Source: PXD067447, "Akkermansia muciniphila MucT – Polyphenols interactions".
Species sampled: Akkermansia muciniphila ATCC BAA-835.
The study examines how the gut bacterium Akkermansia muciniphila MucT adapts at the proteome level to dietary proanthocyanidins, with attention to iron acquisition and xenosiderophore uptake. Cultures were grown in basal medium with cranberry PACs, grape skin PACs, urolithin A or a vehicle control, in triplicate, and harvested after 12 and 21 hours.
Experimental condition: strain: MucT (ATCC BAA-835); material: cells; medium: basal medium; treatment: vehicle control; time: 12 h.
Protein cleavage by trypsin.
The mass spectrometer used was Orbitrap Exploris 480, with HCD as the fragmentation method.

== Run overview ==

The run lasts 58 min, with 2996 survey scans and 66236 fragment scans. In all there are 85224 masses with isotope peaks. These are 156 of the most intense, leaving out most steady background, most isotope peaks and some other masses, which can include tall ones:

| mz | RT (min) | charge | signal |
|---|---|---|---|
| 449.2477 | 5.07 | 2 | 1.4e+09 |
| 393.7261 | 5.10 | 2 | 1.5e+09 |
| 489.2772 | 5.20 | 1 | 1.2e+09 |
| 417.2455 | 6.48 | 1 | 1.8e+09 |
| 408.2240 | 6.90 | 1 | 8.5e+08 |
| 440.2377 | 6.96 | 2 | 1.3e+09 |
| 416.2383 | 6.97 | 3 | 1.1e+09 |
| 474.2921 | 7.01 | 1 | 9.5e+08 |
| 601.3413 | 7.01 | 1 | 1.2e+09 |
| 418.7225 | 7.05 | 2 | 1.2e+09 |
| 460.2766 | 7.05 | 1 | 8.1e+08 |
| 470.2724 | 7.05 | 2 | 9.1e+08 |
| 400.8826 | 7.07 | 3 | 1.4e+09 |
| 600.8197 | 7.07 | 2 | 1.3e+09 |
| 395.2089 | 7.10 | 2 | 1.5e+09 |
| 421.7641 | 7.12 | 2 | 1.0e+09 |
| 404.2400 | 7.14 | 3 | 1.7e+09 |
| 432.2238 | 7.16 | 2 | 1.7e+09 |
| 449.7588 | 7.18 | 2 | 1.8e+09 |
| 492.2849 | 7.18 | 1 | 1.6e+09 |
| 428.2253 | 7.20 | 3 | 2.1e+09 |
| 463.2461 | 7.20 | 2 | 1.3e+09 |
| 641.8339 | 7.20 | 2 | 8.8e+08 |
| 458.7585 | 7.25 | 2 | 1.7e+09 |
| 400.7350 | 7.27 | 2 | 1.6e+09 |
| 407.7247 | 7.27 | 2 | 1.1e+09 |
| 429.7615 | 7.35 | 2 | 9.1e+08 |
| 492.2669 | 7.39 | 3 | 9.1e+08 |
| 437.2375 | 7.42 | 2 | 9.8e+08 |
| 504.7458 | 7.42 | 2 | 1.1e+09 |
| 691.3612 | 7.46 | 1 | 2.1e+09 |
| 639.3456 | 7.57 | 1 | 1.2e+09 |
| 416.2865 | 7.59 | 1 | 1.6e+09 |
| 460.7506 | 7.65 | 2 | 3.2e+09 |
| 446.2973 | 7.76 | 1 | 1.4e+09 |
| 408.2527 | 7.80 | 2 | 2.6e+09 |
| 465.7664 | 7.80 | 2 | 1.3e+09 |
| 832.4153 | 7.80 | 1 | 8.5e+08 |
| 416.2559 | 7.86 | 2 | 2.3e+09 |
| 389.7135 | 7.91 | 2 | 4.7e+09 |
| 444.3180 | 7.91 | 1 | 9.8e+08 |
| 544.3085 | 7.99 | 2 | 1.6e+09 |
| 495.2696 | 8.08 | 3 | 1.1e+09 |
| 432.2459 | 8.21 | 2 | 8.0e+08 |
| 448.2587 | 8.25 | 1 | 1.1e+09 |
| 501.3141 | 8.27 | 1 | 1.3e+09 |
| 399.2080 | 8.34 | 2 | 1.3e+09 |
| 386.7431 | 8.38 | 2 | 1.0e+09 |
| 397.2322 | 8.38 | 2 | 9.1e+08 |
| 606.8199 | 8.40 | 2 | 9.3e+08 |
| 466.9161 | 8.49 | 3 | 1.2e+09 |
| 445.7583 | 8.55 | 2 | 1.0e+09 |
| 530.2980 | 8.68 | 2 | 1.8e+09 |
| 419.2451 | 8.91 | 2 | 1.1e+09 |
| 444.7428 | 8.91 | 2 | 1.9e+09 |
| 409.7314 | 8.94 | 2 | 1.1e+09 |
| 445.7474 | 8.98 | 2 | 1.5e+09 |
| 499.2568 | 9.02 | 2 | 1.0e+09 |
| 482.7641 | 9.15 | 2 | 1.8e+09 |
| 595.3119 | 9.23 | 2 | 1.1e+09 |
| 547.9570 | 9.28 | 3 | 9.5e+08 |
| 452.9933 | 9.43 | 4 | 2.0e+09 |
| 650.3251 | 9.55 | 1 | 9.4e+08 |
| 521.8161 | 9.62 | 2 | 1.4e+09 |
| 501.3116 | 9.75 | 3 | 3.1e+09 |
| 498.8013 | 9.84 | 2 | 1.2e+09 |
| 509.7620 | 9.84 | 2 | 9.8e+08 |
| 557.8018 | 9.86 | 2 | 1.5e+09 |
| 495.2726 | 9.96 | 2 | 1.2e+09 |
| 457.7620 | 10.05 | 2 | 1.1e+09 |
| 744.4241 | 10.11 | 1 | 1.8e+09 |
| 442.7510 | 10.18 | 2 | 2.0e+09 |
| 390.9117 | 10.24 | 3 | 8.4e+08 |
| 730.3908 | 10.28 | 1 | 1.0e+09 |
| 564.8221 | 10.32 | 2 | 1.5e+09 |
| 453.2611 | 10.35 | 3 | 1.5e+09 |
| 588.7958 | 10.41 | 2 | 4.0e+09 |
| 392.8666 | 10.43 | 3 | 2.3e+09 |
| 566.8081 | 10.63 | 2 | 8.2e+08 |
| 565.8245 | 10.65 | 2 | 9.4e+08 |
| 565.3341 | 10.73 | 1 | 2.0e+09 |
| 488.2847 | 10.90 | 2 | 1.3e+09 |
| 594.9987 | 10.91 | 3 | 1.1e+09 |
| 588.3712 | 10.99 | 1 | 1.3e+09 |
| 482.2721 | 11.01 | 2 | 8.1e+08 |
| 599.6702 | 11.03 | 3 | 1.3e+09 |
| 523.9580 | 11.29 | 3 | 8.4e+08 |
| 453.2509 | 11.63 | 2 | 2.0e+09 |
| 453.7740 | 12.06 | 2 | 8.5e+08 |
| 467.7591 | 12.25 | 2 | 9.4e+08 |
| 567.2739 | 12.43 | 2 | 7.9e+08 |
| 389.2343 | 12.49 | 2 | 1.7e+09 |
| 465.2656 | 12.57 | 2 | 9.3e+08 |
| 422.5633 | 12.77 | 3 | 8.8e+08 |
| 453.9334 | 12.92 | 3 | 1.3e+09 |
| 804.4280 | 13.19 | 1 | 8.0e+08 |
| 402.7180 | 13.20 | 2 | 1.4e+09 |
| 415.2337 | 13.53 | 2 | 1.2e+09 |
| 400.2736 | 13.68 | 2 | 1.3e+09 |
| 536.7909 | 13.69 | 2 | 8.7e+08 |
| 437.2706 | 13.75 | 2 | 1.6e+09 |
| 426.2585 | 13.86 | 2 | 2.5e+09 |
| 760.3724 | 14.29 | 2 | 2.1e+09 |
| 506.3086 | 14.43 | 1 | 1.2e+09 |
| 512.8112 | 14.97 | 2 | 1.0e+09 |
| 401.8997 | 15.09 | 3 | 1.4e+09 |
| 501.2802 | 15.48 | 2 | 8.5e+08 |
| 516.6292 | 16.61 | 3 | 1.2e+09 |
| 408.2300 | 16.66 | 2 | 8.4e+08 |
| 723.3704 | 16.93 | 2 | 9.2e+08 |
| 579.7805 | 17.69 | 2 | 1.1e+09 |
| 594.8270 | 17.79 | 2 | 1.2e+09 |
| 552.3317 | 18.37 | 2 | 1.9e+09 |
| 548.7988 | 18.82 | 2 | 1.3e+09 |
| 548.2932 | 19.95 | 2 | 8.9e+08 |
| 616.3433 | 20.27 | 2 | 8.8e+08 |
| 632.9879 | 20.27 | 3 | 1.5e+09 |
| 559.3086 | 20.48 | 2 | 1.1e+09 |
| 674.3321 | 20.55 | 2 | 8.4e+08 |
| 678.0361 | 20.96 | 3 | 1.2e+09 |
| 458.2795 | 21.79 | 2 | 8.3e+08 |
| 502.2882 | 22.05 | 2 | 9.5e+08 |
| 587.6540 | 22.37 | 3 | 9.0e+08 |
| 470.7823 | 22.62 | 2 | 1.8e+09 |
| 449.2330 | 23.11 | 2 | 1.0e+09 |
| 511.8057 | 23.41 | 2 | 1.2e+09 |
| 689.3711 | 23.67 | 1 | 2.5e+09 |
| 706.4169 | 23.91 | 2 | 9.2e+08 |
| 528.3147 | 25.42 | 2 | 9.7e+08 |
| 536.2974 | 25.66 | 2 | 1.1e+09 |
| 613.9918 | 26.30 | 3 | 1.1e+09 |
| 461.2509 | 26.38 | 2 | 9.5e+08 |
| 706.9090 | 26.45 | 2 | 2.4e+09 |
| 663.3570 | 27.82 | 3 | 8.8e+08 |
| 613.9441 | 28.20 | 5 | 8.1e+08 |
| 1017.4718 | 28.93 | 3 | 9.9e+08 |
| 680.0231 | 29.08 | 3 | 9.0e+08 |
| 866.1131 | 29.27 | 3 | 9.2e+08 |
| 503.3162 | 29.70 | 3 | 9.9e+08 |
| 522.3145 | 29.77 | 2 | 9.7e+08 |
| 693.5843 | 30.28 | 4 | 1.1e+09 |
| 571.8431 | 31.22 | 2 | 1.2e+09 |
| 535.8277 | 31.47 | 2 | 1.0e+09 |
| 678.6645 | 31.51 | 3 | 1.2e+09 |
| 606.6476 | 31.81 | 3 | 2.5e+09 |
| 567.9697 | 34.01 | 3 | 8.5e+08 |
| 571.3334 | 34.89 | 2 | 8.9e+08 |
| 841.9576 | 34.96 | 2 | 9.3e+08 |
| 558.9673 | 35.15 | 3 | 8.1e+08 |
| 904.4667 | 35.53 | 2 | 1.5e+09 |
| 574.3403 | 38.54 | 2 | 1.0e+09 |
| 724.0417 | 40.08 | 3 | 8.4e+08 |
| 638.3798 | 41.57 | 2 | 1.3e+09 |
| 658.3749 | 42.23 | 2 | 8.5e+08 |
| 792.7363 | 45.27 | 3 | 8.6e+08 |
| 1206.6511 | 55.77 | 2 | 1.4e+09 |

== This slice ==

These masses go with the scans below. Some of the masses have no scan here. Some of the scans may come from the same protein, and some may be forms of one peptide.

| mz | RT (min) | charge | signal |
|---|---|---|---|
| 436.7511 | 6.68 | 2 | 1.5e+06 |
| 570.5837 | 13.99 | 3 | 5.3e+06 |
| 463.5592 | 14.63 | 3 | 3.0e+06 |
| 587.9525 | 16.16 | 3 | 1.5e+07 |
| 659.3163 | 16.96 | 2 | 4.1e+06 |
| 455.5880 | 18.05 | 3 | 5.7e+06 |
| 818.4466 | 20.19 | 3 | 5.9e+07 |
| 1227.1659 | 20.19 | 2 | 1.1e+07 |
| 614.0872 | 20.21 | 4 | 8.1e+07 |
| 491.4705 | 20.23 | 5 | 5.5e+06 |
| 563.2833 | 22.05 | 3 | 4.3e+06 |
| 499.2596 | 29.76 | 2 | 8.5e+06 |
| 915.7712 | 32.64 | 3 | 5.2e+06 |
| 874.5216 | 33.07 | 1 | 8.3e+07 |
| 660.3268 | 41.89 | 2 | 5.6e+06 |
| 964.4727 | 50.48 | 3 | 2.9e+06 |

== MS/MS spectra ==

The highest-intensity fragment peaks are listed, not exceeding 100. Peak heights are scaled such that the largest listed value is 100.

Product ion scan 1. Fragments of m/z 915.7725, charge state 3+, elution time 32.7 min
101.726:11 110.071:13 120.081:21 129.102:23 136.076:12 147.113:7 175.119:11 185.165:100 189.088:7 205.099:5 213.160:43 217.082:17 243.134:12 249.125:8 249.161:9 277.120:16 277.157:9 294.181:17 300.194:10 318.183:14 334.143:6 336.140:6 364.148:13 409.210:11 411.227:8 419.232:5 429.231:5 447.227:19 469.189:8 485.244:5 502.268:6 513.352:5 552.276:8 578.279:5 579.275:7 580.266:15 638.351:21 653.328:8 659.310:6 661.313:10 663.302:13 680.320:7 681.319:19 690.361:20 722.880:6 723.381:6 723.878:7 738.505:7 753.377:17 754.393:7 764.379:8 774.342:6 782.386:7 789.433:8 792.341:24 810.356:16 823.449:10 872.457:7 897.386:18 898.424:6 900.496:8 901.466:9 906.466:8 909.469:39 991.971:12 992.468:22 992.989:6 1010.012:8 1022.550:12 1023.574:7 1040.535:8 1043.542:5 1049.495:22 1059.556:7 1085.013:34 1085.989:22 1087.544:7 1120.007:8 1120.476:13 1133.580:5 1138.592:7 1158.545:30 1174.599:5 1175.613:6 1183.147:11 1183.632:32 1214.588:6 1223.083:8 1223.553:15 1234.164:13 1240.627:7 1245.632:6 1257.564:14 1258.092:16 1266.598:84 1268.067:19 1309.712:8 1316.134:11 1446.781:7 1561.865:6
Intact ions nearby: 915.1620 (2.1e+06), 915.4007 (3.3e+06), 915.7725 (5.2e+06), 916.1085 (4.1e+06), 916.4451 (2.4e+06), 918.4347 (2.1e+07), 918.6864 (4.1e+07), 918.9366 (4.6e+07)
Ions assigned: no ion series assigned
Ranked matches: unidentified

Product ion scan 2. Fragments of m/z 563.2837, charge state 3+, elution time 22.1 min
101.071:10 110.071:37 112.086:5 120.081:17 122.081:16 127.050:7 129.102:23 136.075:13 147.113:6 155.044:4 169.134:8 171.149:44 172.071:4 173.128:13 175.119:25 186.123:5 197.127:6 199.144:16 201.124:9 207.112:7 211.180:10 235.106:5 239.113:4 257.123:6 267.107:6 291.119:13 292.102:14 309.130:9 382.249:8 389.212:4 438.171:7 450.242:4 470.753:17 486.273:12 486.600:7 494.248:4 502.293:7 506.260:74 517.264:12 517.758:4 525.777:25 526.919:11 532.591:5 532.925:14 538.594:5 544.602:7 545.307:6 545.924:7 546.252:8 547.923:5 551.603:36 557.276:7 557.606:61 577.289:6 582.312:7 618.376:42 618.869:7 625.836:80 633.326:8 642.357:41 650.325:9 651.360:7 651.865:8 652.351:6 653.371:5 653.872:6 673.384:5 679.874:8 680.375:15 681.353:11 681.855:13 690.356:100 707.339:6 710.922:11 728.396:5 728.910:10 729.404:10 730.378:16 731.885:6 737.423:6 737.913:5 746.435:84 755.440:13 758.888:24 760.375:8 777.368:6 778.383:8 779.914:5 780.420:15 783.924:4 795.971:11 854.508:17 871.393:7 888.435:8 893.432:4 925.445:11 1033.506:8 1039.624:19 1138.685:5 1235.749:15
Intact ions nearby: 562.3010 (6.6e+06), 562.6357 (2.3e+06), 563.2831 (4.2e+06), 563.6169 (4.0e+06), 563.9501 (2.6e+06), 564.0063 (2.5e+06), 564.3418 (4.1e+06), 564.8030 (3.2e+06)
Ions assigned:
175.119: y1
450.242: y3
650.325: y5
525.777: y8^2
582.312: y9^2
625.836: y10^2
690.356: y11^2
758.888: y12^2
506.260: y12^3
172.071: b2
309.130: b3
438.171: b4
517.264: y8-NH3^2
681.353: y11-H2O^2
155.044: b2-NH3
291.119: b3-H2O
292.102: b3-NH3
557.276: prec-H2O^3
557.606: prec-NH3^3
101.071: imm. Q
110.071: imm. H
112.086: imm. R-NH3
120.081: imm. F
681.855: y11-H2O^2 13C
Ranked matches:
1. GNHESLPFRAEQFR (prob. 0.99)
From: Metallophosphoesterase (Amuc_0149, B2ULU9)

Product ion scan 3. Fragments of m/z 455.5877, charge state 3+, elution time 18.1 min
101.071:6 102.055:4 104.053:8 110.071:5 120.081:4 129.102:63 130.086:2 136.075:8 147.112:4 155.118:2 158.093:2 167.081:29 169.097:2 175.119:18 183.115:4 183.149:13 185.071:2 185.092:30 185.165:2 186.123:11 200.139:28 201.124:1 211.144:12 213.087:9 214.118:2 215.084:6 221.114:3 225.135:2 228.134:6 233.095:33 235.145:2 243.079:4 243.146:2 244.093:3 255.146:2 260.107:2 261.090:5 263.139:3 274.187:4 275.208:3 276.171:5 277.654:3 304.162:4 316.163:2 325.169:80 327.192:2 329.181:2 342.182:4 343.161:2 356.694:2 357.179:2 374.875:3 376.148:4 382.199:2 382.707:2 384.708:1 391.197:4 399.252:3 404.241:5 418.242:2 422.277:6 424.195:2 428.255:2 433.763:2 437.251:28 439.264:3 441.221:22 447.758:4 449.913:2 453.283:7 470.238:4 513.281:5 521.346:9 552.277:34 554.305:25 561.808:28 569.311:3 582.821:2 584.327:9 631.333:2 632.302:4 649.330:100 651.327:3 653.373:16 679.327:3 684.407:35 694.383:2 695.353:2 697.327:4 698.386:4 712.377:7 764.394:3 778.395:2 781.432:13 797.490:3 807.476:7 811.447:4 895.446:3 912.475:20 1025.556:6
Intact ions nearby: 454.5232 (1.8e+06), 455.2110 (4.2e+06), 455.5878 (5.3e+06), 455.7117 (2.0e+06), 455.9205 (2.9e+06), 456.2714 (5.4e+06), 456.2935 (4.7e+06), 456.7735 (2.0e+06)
Ions assigned:
175.119: y1
304.162: y2
441.221: y3
221.114: y3^2
554.305: y4
277.654: y4^2
653.373: y5
327.192: y5^2
781.432: y6
912.475: y7
1025.556: y8
513.281: y8^2
561.808: y9^2
374.875: y9^3
243.146: b3
453.283: b5
584.327: b6
712.377: b7
356.694: b7^2
811.447: b8
158.093: y1-NH3
424.195: y3-NH3
382.707: y6-NH3^2
895.446: y7-NH3
225.135: b3-H2O
695.353: b7-NH3
449.913: prec-NH3^3
342.182: int(PLM)
569.311: int(PLMQV)
101.071: imm. Q
102.055: imm. E
104.053: imm. M
110.071: imm. H
Ranked matches:
1. GGKPLMQVLHER (prob. 0.99)
From: Nitroreductase (Amuc_0770, B2UQ70)
Probable co-eluting peptide: NLYVFKK, 2+, precursor 456.27. Ions: y1 147.112, b2 228.134, y2 275.208, b3 391.197, y3 422.277, y4 521.346, y5 684.407, y6 797.490

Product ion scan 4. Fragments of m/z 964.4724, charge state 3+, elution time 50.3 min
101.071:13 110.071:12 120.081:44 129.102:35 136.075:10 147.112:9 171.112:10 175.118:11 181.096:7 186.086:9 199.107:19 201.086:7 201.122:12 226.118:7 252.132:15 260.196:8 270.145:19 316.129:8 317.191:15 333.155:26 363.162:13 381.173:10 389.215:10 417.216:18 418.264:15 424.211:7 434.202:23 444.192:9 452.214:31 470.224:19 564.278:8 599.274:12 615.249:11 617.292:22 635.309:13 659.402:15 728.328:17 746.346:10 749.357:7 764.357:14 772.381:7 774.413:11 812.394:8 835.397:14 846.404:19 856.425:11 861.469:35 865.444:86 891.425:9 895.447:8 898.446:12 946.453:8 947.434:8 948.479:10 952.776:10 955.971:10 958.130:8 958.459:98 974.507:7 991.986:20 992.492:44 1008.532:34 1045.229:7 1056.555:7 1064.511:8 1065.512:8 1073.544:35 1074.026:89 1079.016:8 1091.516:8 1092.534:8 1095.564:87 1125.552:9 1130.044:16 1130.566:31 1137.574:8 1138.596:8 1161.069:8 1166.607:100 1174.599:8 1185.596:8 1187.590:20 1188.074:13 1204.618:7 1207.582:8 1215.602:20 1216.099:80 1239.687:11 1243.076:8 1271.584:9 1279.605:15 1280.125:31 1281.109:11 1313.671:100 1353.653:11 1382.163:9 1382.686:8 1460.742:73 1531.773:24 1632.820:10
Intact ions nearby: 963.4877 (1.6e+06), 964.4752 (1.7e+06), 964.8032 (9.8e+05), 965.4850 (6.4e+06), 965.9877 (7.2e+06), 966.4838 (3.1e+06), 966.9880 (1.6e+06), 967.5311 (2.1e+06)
Ions assigned:
175.118: y1
317.191: y3
252.132: y5^2
1092.534: y10
898.446: y16^2
992.492: y18^2
1074.026: y19^2
1130.566: y20^2
1187.590: y21^2
1216.099: y22^2
1280.125: y23^2
1353.653: y24^2
1382.163: y25^2
186.086: b2
333.155: b3
1065.512: y19-NH3^2
1207.582: y22-NH3^2
1271.584: y23-NH3^2
316.129: b3-NH3
444.192: b4-NH3
615.249: b6-NH3
728.328: b7-NH3
835.397: b15-NH3^2
891.425: b16-H2O^2
1064.511: b19-NH3^2
1279.605: b23-NH3^2
101.071: a1
958.459: prec-H2O^3
120.081: imm. F
136.075: imm. Y
Ranked matches:
1. QGFQGNIYSTFATRDLCQ[Deamidated]LMLADAAR (prob. 0.30)
2. QGFQGN[Deamidated]IYSTFATRDLCQLMLADAAR (prob. 0.10)
These differ only in where the modification sits.
From: Beta-lactamase domain protein (Amuc_0238, B2UMD2), if the peptide is right

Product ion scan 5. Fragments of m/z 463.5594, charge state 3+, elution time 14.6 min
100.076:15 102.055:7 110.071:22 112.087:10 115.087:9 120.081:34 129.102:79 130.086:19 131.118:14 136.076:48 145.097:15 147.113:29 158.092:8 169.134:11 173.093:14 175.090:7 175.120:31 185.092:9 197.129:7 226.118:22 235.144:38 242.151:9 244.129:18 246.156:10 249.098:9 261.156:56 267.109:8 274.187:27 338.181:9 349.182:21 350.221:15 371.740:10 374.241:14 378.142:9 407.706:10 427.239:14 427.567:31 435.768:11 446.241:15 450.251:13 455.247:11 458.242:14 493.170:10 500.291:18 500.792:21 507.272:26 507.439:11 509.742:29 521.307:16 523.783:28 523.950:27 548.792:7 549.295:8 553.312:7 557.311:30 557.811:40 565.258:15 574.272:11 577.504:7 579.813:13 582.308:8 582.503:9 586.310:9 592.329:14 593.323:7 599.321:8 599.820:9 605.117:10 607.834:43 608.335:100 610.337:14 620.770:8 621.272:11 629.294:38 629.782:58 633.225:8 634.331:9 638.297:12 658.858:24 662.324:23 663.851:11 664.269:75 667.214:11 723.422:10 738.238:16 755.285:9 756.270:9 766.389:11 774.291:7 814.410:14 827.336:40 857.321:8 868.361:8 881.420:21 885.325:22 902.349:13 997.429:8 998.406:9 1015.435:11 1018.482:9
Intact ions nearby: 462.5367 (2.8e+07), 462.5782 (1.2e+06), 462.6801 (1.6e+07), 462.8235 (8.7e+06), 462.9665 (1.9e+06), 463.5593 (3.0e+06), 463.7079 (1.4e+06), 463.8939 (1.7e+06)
Ions assigned:
147.113: y1
261.156: y2
374.241: y3
521.307: y4
766.389: y6
881.420: y7
1018.482: y8
509.742: y8^2
574.272: y9^2
638.297: y10^2
242.151: b2
868.361: b7
1015.435: b8
129.102: y1-H2O
130.086: y1-NH3
244.129: y2-NH3
565.258: y9-H2O^2
629.294: y10-H2O^2
629.782: y10-NH3^2
997.429: b8-H2O
998.406: b8-NH3
446.241: int(AFIN)
102.055: imm. E
110.071: imm. H
120.081: imm. F
Ranked matches:
1. IQEHDC[Propionamide]AFINK (prob. 0.75)
From: Beta-lactamase domain protein (Amuc_0238, B2UMD2), if the peptide is right

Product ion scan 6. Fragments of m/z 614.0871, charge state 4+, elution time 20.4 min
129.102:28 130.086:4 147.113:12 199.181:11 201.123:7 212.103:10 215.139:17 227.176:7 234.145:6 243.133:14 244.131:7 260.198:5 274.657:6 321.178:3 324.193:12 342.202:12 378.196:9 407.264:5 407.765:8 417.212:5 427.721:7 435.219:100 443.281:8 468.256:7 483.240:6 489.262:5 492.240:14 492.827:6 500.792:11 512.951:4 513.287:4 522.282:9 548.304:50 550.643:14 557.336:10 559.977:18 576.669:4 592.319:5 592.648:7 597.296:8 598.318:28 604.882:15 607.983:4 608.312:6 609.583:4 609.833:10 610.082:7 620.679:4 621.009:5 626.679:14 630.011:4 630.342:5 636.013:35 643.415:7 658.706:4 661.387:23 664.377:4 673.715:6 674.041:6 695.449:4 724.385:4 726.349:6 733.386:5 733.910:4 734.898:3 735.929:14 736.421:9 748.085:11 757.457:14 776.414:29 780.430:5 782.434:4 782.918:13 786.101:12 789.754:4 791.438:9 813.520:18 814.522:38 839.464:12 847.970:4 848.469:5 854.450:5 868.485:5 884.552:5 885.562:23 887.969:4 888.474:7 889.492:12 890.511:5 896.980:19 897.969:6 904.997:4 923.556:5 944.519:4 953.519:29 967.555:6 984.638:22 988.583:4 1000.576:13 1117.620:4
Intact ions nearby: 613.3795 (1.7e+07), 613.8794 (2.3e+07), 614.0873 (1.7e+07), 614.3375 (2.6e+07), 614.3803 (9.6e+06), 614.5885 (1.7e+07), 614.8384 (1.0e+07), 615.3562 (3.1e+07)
Ions assigned:
147.113: y1
234.145: y2
953.519: y18^2
636.013: y18^3
782.918: b14^2
522.282: b14^3
839.464: b15^2
559.977: b15^3
129.102: y1-H2O
130.086: y1-NH3
944.519: y18-H2O^2
609.583: prec-H2O^4
609.833: prec-NH3^4
610.082: prec-NH3^4 13C
Ranked matches:
1. SKGQFYTPAEVSRLIAAVIGMSK (prob. 0.60)
From: site-specific DNA-methyltransferase (adenine-specific) (CXU22_08110, A0A2N8HDI1), if the peptide is right

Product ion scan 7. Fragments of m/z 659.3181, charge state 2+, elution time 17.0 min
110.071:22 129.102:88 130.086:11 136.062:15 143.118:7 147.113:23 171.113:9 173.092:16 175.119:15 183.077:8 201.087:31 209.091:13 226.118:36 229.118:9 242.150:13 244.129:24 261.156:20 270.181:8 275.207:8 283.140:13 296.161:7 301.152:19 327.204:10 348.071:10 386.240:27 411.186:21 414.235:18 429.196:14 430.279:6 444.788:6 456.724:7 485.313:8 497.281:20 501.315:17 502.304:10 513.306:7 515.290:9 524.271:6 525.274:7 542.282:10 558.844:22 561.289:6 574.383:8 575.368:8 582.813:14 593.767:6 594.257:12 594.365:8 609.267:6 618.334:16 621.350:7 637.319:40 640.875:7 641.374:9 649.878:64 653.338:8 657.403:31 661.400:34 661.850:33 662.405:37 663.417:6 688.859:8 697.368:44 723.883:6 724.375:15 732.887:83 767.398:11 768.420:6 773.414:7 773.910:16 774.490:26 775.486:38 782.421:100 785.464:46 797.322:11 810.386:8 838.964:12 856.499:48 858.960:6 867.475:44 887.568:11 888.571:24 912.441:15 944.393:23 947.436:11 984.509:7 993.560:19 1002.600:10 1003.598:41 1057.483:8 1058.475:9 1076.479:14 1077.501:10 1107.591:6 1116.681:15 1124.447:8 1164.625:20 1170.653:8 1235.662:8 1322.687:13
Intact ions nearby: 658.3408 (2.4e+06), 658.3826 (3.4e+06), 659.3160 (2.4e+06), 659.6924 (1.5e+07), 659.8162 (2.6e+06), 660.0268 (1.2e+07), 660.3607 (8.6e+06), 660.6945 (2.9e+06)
Ions assigned:
147.113: y1
261.156: y2
810.386: y7
947.436: y8
1076.479: y9
242.150: b2
797.322: b7
944.393: b8
1057.483: b9
129.102: y1-H2O
130.086: y1-NH3
244.129: y2-NH3
1058.475: y9-H2O
593.767: y10-H2O^2
594.257: y10-NH3^2
110.071: imm. H
Ranked matches:
1. IQEHDCAFINK (prob. 0.90)
From: Beta-lactamase domain protein (Amuc_0238, B2UMD2)
Probable co-eluting peptide: DKGIVAASAGNHAQGVALAAR, 3+, precursor 659.69. Ions: y1 175.119, b3 301.152, b4 414.235, y4 430.279, y5 501.315, b5 513.306, y7 657.403, y8 785.464, y9 856.499, b11 984.509, y10 993.560, y12 1164.625, y13 1235.662, y14 1322.687

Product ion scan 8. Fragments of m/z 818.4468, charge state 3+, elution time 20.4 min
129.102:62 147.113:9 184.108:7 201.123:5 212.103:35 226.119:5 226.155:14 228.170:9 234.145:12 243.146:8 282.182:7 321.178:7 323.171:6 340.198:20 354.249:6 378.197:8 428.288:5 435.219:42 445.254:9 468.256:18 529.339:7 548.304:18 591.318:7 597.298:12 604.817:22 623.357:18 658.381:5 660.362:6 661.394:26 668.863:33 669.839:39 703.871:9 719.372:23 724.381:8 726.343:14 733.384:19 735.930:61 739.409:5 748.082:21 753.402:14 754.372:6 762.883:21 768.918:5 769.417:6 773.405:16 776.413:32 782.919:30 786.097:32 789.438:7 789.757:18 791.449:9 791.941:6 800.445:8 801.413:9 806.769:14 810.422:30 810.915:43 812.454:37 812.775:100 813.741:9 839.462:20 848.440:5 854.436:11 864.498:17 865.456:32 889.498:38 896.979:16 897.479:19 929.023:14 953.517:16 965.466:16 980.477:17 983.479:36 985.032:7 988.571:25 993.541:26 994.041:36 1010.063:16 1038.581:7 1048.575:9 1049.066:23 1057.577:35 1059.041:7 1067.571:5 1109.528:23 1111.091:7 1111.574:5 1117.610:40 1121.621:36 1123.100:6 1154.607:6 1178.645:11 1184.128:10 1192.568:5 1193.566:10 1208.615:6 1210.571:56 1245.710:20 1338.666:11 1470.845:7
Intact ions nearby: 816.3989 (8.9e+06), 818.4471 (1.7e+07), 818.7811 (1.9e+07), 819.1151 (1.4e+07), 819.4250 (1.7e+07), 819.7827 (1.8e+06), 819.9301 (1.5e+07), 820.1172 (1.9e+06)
Ions assigned:
147.113: y1
234.145: y2
445.254: y9^2
1245.710: y12
953.517: y18^2
789.438: y22^3
980.477: b9
1109.528: b10
1208.615: b11
782.919: b14^2
839.462: b15^2
129.102: y1-H2O
1111.091: y21-NH3^2
812.454: prec-H2O^3
812.775: prec-NH3^3
Ranked matches:
1. SKGQFYTPAEVSRLIAAVIGMSK (prob. 0.90)
From: site-specific DNA-methyltransferase (adenine-specific) (CXU22_08110, A0A2N8HDI1)
Probable co-eluting peptide: ISVKTEDGSYLGRVN, 2+, precursor 819.43. Ions: b2 201.123, b4 428.288, b6 658.381, b7 773.405, y8 865.456, y11 1210.571, y12 1338.666

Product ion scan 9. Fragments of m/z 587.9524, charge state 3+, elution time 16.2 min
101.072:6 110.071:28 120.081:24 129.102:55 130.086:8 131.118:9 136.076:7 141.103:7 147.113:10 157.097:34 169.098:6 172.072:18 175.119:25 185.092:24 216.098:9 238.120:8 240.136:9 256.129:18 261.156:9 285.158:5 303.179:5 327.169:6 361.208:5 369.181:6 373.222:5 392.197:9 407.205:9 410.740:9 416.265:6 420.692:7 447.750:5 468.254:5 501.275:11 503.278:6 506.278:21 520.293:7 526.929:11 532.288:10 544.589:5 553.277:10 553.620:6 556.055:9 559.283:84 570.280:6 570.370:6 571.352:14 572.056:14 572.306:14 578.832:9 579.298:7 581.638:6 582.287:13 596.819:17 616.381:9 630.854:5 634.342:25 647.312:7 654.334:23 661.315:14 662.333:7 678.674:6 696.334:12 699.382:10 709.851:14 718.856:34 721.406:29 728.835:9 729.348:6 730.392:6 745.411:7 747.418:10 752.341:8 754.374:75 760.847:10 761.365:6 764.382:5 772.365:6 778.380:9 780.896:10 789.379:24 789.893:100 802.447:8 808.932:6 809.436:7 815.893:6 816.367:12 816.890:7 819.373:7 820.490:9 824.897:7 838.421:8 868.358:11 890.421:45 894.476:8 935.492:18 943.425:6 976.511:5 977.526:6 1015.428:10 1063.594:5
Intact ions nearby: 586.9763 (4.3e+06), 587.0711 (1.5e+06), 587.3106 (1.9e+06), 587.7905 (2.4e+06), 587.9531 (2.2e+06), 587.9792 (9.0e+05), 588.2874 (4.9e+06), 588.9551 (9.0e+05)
Ions assigned:
147.113: y1
261.156: y2
392.197: y3
520.293: y4
634.342: y5
747.418: y6
894.476: y7
447.750: y7^2
570.280: y9^2
696.334: y11^2
760.847: y12^2
824.897: y13^2
868.358: b7
1015.428: b8
129.102: y1-H2O
130.086: y1-NH3
730.392: y6-NH3
752.341: y12-NH3^2
815.893: y13-H2O^2
816.367: y13-NH3^2
582.287: prec-NH3^3
101.072: imm. Q
110.071: imm. H
120.081: imm. F
Ranked matches:
1. IQEHDC[Propionamide]AFINKMNK (prob. 0.70)
From: Beta-lactamase domain protein (Amuc_0238, B2UMD2), if the peptide is right

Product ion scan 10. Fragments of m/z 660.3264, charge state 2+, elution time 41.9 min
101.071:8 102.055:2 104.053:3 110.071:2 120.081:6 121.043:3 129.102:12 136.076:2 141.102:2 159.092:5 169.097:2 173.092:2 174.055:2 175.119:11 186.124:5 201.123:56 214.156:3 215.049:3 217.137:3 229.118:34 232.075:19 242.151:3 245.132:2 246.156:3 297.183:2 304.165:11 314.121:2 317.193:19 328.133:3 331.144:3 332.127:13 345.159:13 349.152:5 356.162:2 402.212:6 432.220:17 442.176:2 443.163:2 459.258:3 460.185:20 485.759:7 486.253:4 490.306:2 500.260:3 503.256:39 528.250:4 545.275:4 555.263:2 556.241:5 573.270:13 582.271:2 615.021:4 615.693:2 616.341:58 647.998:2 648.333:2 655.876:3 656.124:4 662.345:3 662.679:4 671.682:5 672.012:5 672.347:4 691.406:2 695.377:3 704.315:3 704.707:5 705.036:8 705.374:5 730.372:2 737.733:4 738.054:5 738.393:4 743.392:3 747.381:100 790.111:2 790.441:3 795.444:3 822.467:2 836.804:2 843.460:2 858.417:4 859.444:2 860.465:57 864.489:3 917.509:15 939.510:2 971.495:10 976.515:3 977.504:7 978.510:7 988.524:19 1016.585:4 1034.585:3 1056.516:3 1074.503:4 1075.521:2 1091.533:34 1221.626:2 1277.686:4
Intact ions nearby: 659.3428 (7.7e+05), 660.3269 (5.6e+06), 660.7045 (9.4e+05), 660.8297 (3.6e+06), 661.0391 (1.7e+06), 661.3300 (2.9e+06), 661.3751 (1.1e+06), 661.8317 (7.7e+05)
Ions assigned:
175.119: y1
246.156: y2
317.193: y3
432.220: y4
503.256: y5
616.341: y6
747.381: y7
860.465: y8
988.524: y9
1091.533: y10
229.118: b2
332.127: b3
460.185: b4
573.270: b5
704.315: b6
1074.503: b10
971.495: y9-NH3
485.759: y9-H2O^2
486.253: y9-NH3^2
442.176: b4-H2O
443.163: b4-NH3
555.263: b5-H2O
556.241: b5-NH3
201.123: a2
545.275: a5
214.156: int(QL-CO)
217.137: int(LM-CO)
232.075: int(CQ)
242.151: int(QL)
245.132: int(LM)
345.159: int(LCQ)
101.071: imm. Q
104.053: imm. M
Ranked matches:
1. DLCQLMLADAAR (prob. 0.75)
2. DLCQIMLADAAR (prob. 0.20)
Mass alone cannot separate the I and L versions.
From: Beta-lactamase domain protein (Amuc_0238, B2UMD2)

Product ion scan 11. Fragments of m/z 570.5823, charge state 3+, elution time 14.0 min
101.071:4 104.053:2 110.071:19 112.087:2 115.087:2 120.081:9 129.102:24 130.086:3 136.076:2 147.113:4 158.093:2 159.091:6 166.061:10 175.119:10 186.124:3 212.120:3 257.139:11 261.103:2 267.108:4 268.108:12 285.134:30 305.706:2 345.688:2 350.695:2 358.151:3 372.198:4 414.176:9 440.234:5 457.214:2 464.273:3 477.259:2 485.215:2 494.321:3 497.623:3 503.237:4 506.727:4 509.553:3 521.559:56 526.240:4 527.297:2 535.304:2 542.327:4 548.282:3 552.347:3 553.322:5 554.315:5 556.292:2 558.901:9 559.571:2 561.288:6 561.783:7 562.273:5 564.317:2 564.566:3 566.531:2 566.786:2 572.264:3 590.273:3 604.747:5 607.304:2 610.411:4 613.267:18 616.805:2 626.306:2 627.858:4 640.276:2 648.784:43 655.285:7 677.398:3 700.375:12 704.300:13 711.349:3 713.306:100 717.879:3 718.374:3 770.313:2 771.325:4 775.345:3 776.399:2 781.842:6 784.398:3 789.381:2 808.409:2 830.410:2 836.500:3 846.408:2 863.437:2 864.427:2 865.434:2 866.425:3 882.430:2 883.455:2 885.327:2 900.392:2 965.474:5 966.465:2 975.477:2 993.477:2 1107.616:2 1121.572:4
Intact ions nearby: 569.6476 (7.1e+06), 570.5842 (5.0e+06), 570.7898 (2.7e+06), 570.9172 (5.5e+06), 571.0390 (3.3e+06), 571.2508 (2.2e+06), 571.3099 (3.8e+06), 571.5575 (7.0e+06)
Ions assigned:
175.119: y1
526.240: y4
655.285: y5
770.313: y6
613.267: y10^2
648.784: y11^2
713.306: y12^2
781.842: y13^2
521.559: y13^3
285.134: b2
414.176: b3
485.215: b4
158.093: y1-NH3
261.103: y2-NH3
604.747: y10-NH3^2
640.276: y11-NH3^2
704.300: y12-H2O^2
257.139: a2
267.108: int(HE)
110.071: imm. H
112.087: imm. R-NH3
120.081: imm. F
Ranked matches:
1. FHEAPSRDDETFCR (prob. 0.99)
From: Beta-lactamase domain protein (Amuc_0238, B2UMD2)
Probable co-eluting peptide: RNTMSQGAGKQPSDRYVAWK, 4+, precursor 570.79. Ions: y1 147.113, b3 372.198, b4 503.237, b5 590.273, b7 775.345, y9 1121.572

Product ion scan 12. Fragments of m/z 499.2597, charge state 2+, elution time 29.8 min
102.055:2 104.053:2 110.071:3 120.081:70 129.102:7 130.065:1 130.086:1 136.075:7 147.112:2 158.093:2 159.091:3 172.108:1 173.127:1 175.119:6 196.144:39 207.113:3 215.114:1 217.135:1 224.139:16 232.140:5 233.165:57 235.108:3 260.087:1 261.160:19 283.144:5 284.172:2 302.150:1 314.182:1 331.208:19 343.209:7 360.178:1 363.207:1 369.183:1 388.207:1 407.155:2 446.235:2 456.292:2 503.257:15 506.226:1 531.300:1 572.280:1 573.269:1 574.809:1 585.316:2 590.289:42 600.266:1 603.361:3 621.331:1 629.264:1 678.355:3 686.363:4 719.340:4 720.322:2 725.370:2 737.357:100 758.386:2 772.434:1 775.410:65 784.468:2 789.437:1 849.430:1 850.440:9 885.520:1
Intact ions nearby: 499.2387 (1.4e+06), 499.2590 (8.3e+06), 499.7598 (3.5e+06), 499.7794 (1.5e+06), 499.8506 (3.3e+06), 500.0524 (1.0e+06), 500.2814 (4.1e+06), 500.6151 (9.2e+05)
Ions assigned:
175.119: y1
232.140: y2
331.208: y3
446.235: y4
503.257: y5
590.289: y6
737.357: y7
369.183: y7^2
850.440: y8
261.160: b2
158.093: y1-NH3
215.114: y2-NH3
314.182: y3-NH3
572.280: y6-H2O
719.340: y7-H2O
360.178: y7-H2O^2
233.165: a2
207.113: int(FS-CO)
235.108: int(FS)
260.087: int(SGD)
407.155: int(FSGD)
120.081: imm. F
Ranked matches:
1. FLFSGDVGR (prob. 0.99)
From: Beta-lactamase domain protein (Amuc_0238, B2UMD2)

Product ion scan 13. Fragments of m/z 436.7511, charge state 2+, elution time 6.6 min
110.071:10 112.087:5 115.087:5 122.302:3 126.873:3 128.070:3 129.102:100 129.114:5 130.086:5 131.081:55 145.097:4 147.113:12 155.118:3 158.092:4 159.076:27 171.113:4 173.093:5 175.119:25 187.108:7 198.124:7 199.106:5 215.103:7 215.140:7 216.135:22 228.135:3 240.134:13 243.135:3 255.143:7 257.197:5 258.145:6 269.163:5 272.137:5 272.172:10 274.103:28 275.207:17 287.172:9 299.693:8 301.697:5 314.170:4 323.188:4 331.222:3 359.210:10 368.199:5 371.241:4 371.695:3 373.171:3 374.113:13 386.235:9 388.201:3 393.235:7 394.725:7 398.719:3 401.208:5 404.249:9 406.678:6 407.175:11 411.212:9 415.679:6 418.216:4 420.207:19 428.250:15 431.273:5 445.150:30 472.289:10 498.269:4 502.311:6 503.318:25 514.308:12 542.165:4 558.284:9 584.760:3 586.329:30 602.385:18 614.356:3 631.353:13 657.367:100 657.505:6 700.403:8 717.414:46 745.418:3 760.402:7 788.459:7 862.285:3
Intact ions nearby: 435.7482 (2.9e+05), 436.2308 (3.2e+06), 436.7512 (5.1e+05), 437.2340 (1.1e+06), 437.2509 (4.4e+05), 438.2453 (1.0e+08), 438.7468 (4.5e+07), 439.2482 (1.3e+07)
Ions assigned:
175.119: y1
272.172: y2
371.241: y3
472.289: y4
586.329: y5
657.367: y6
393.235: y7^2
216.135: b2
287.172: b3
158.092: y1-NH3
255.143: y2-NH3
228.135: y4-NH3^2
198.124: b2-H2O
199.106: b2-NH3
269.163: b3-H2O
112.087: imm. R-NH3
129.114: imm. R
Ranked matches:
1. SKANTVPR (prob. 0.99)
From: Metallophosphoesterase (Amuc_0149, B2ULU9)

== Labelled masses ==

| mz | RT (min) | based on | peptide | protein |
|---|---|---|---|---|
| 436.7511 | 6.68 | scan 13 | SKANTVPR | Metallophosphoesterase (B2ULU9) |
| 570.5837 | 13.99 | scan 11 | FHEAPSRDDETFCR | Beta-lactamase domain protein (B2UMD2) |
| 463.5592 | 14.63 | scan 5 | IQEHDC[Propionamide]AFINK (uncertain) | Beta-lactamase domain protein (B2UMD2), if the peptide is right |
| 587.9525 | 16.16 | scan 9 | IQEHDC[Propionamide]AFINKMNK (uncertain) | Beta-lactamase domain protein (B2UMD2), if the peptide is right |
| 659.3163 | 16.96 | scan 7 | IQEHDCAFINK | Beta-lactamase domain protein (B2UMD2) |
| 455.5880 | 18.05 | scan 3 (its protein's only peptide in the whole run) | GGKPLMQVLHER | Nitroreductase (B2UQ70) (rests on one peptide) |
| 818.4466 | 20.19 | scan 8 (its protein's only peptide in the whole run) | SKGQFYTPAEVSRLIAAVIGMSK | site-specific DNA-methyltransferase (adenine-specific) (A0A2N8HDI1) (rests on one peptide) |
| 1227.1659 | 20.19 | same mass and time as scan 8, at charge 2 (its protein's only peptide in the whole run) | SKGQFYTPAEVSRLIAAVIGMSK | site-specific DNA-methyltransferase (adenine-specific) (A0A2N8HDI1) (rests on one peptide) |
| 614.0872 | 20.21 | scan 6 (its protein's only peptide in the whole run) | SKGQFYTPAEVSRLIAAVIGMSK (uncertain) | site-specific DNA-methyltransferase (adenine-specific) (A0A2N8HDI1), if the peptide is right (rests on one peptide) |
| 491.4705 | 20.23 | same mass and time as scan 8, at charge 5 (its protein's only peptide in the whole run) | SKGQFYTPAEVSRLIAAVIGMSK | site-specific DNA-methyltransferase (adenine-specific) (A0A2N8HDI1) (rests on one peptide) |
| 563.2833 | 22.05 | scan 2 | GNHESLPFRAEQFR | Metallophosphoesterase (B2ULU9) |
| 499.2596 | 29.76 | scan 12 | FLFSGDVGR | Beta-lactamase domain protein (B2UMD2) |
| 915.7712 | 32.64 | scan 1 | unassigned | - |
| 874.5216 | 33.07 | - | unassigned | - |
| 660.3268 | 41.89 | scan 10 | DLCQLMLADAAR (I or L uncertain) | Beta-lactamase domain protein (B2UMD2) |
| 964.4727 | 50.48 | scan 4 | QGFQGNIYSTFATRDLCQ[Deamidated]LMLADAAR (only a guess) | Beta-lactamase domain protein (B2UMD2), if the peptide is right |

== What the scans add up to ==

- Scans 2 and 13: 2 peptides of Metallophosphoesterase (Amuc_0149, B2ULU9). These scans cover residues 104-117 and 171-178 of its 327 residues.
- Scans 7, 10, 11 and 12: 4 peptides of Beta-lactamase domain protein (Amuc_0238, B2UMD2). These scans cover residues 91-113, 187-195 and 223-236 of its 468 residues. Scans 4, 5 and 9 may belong here too.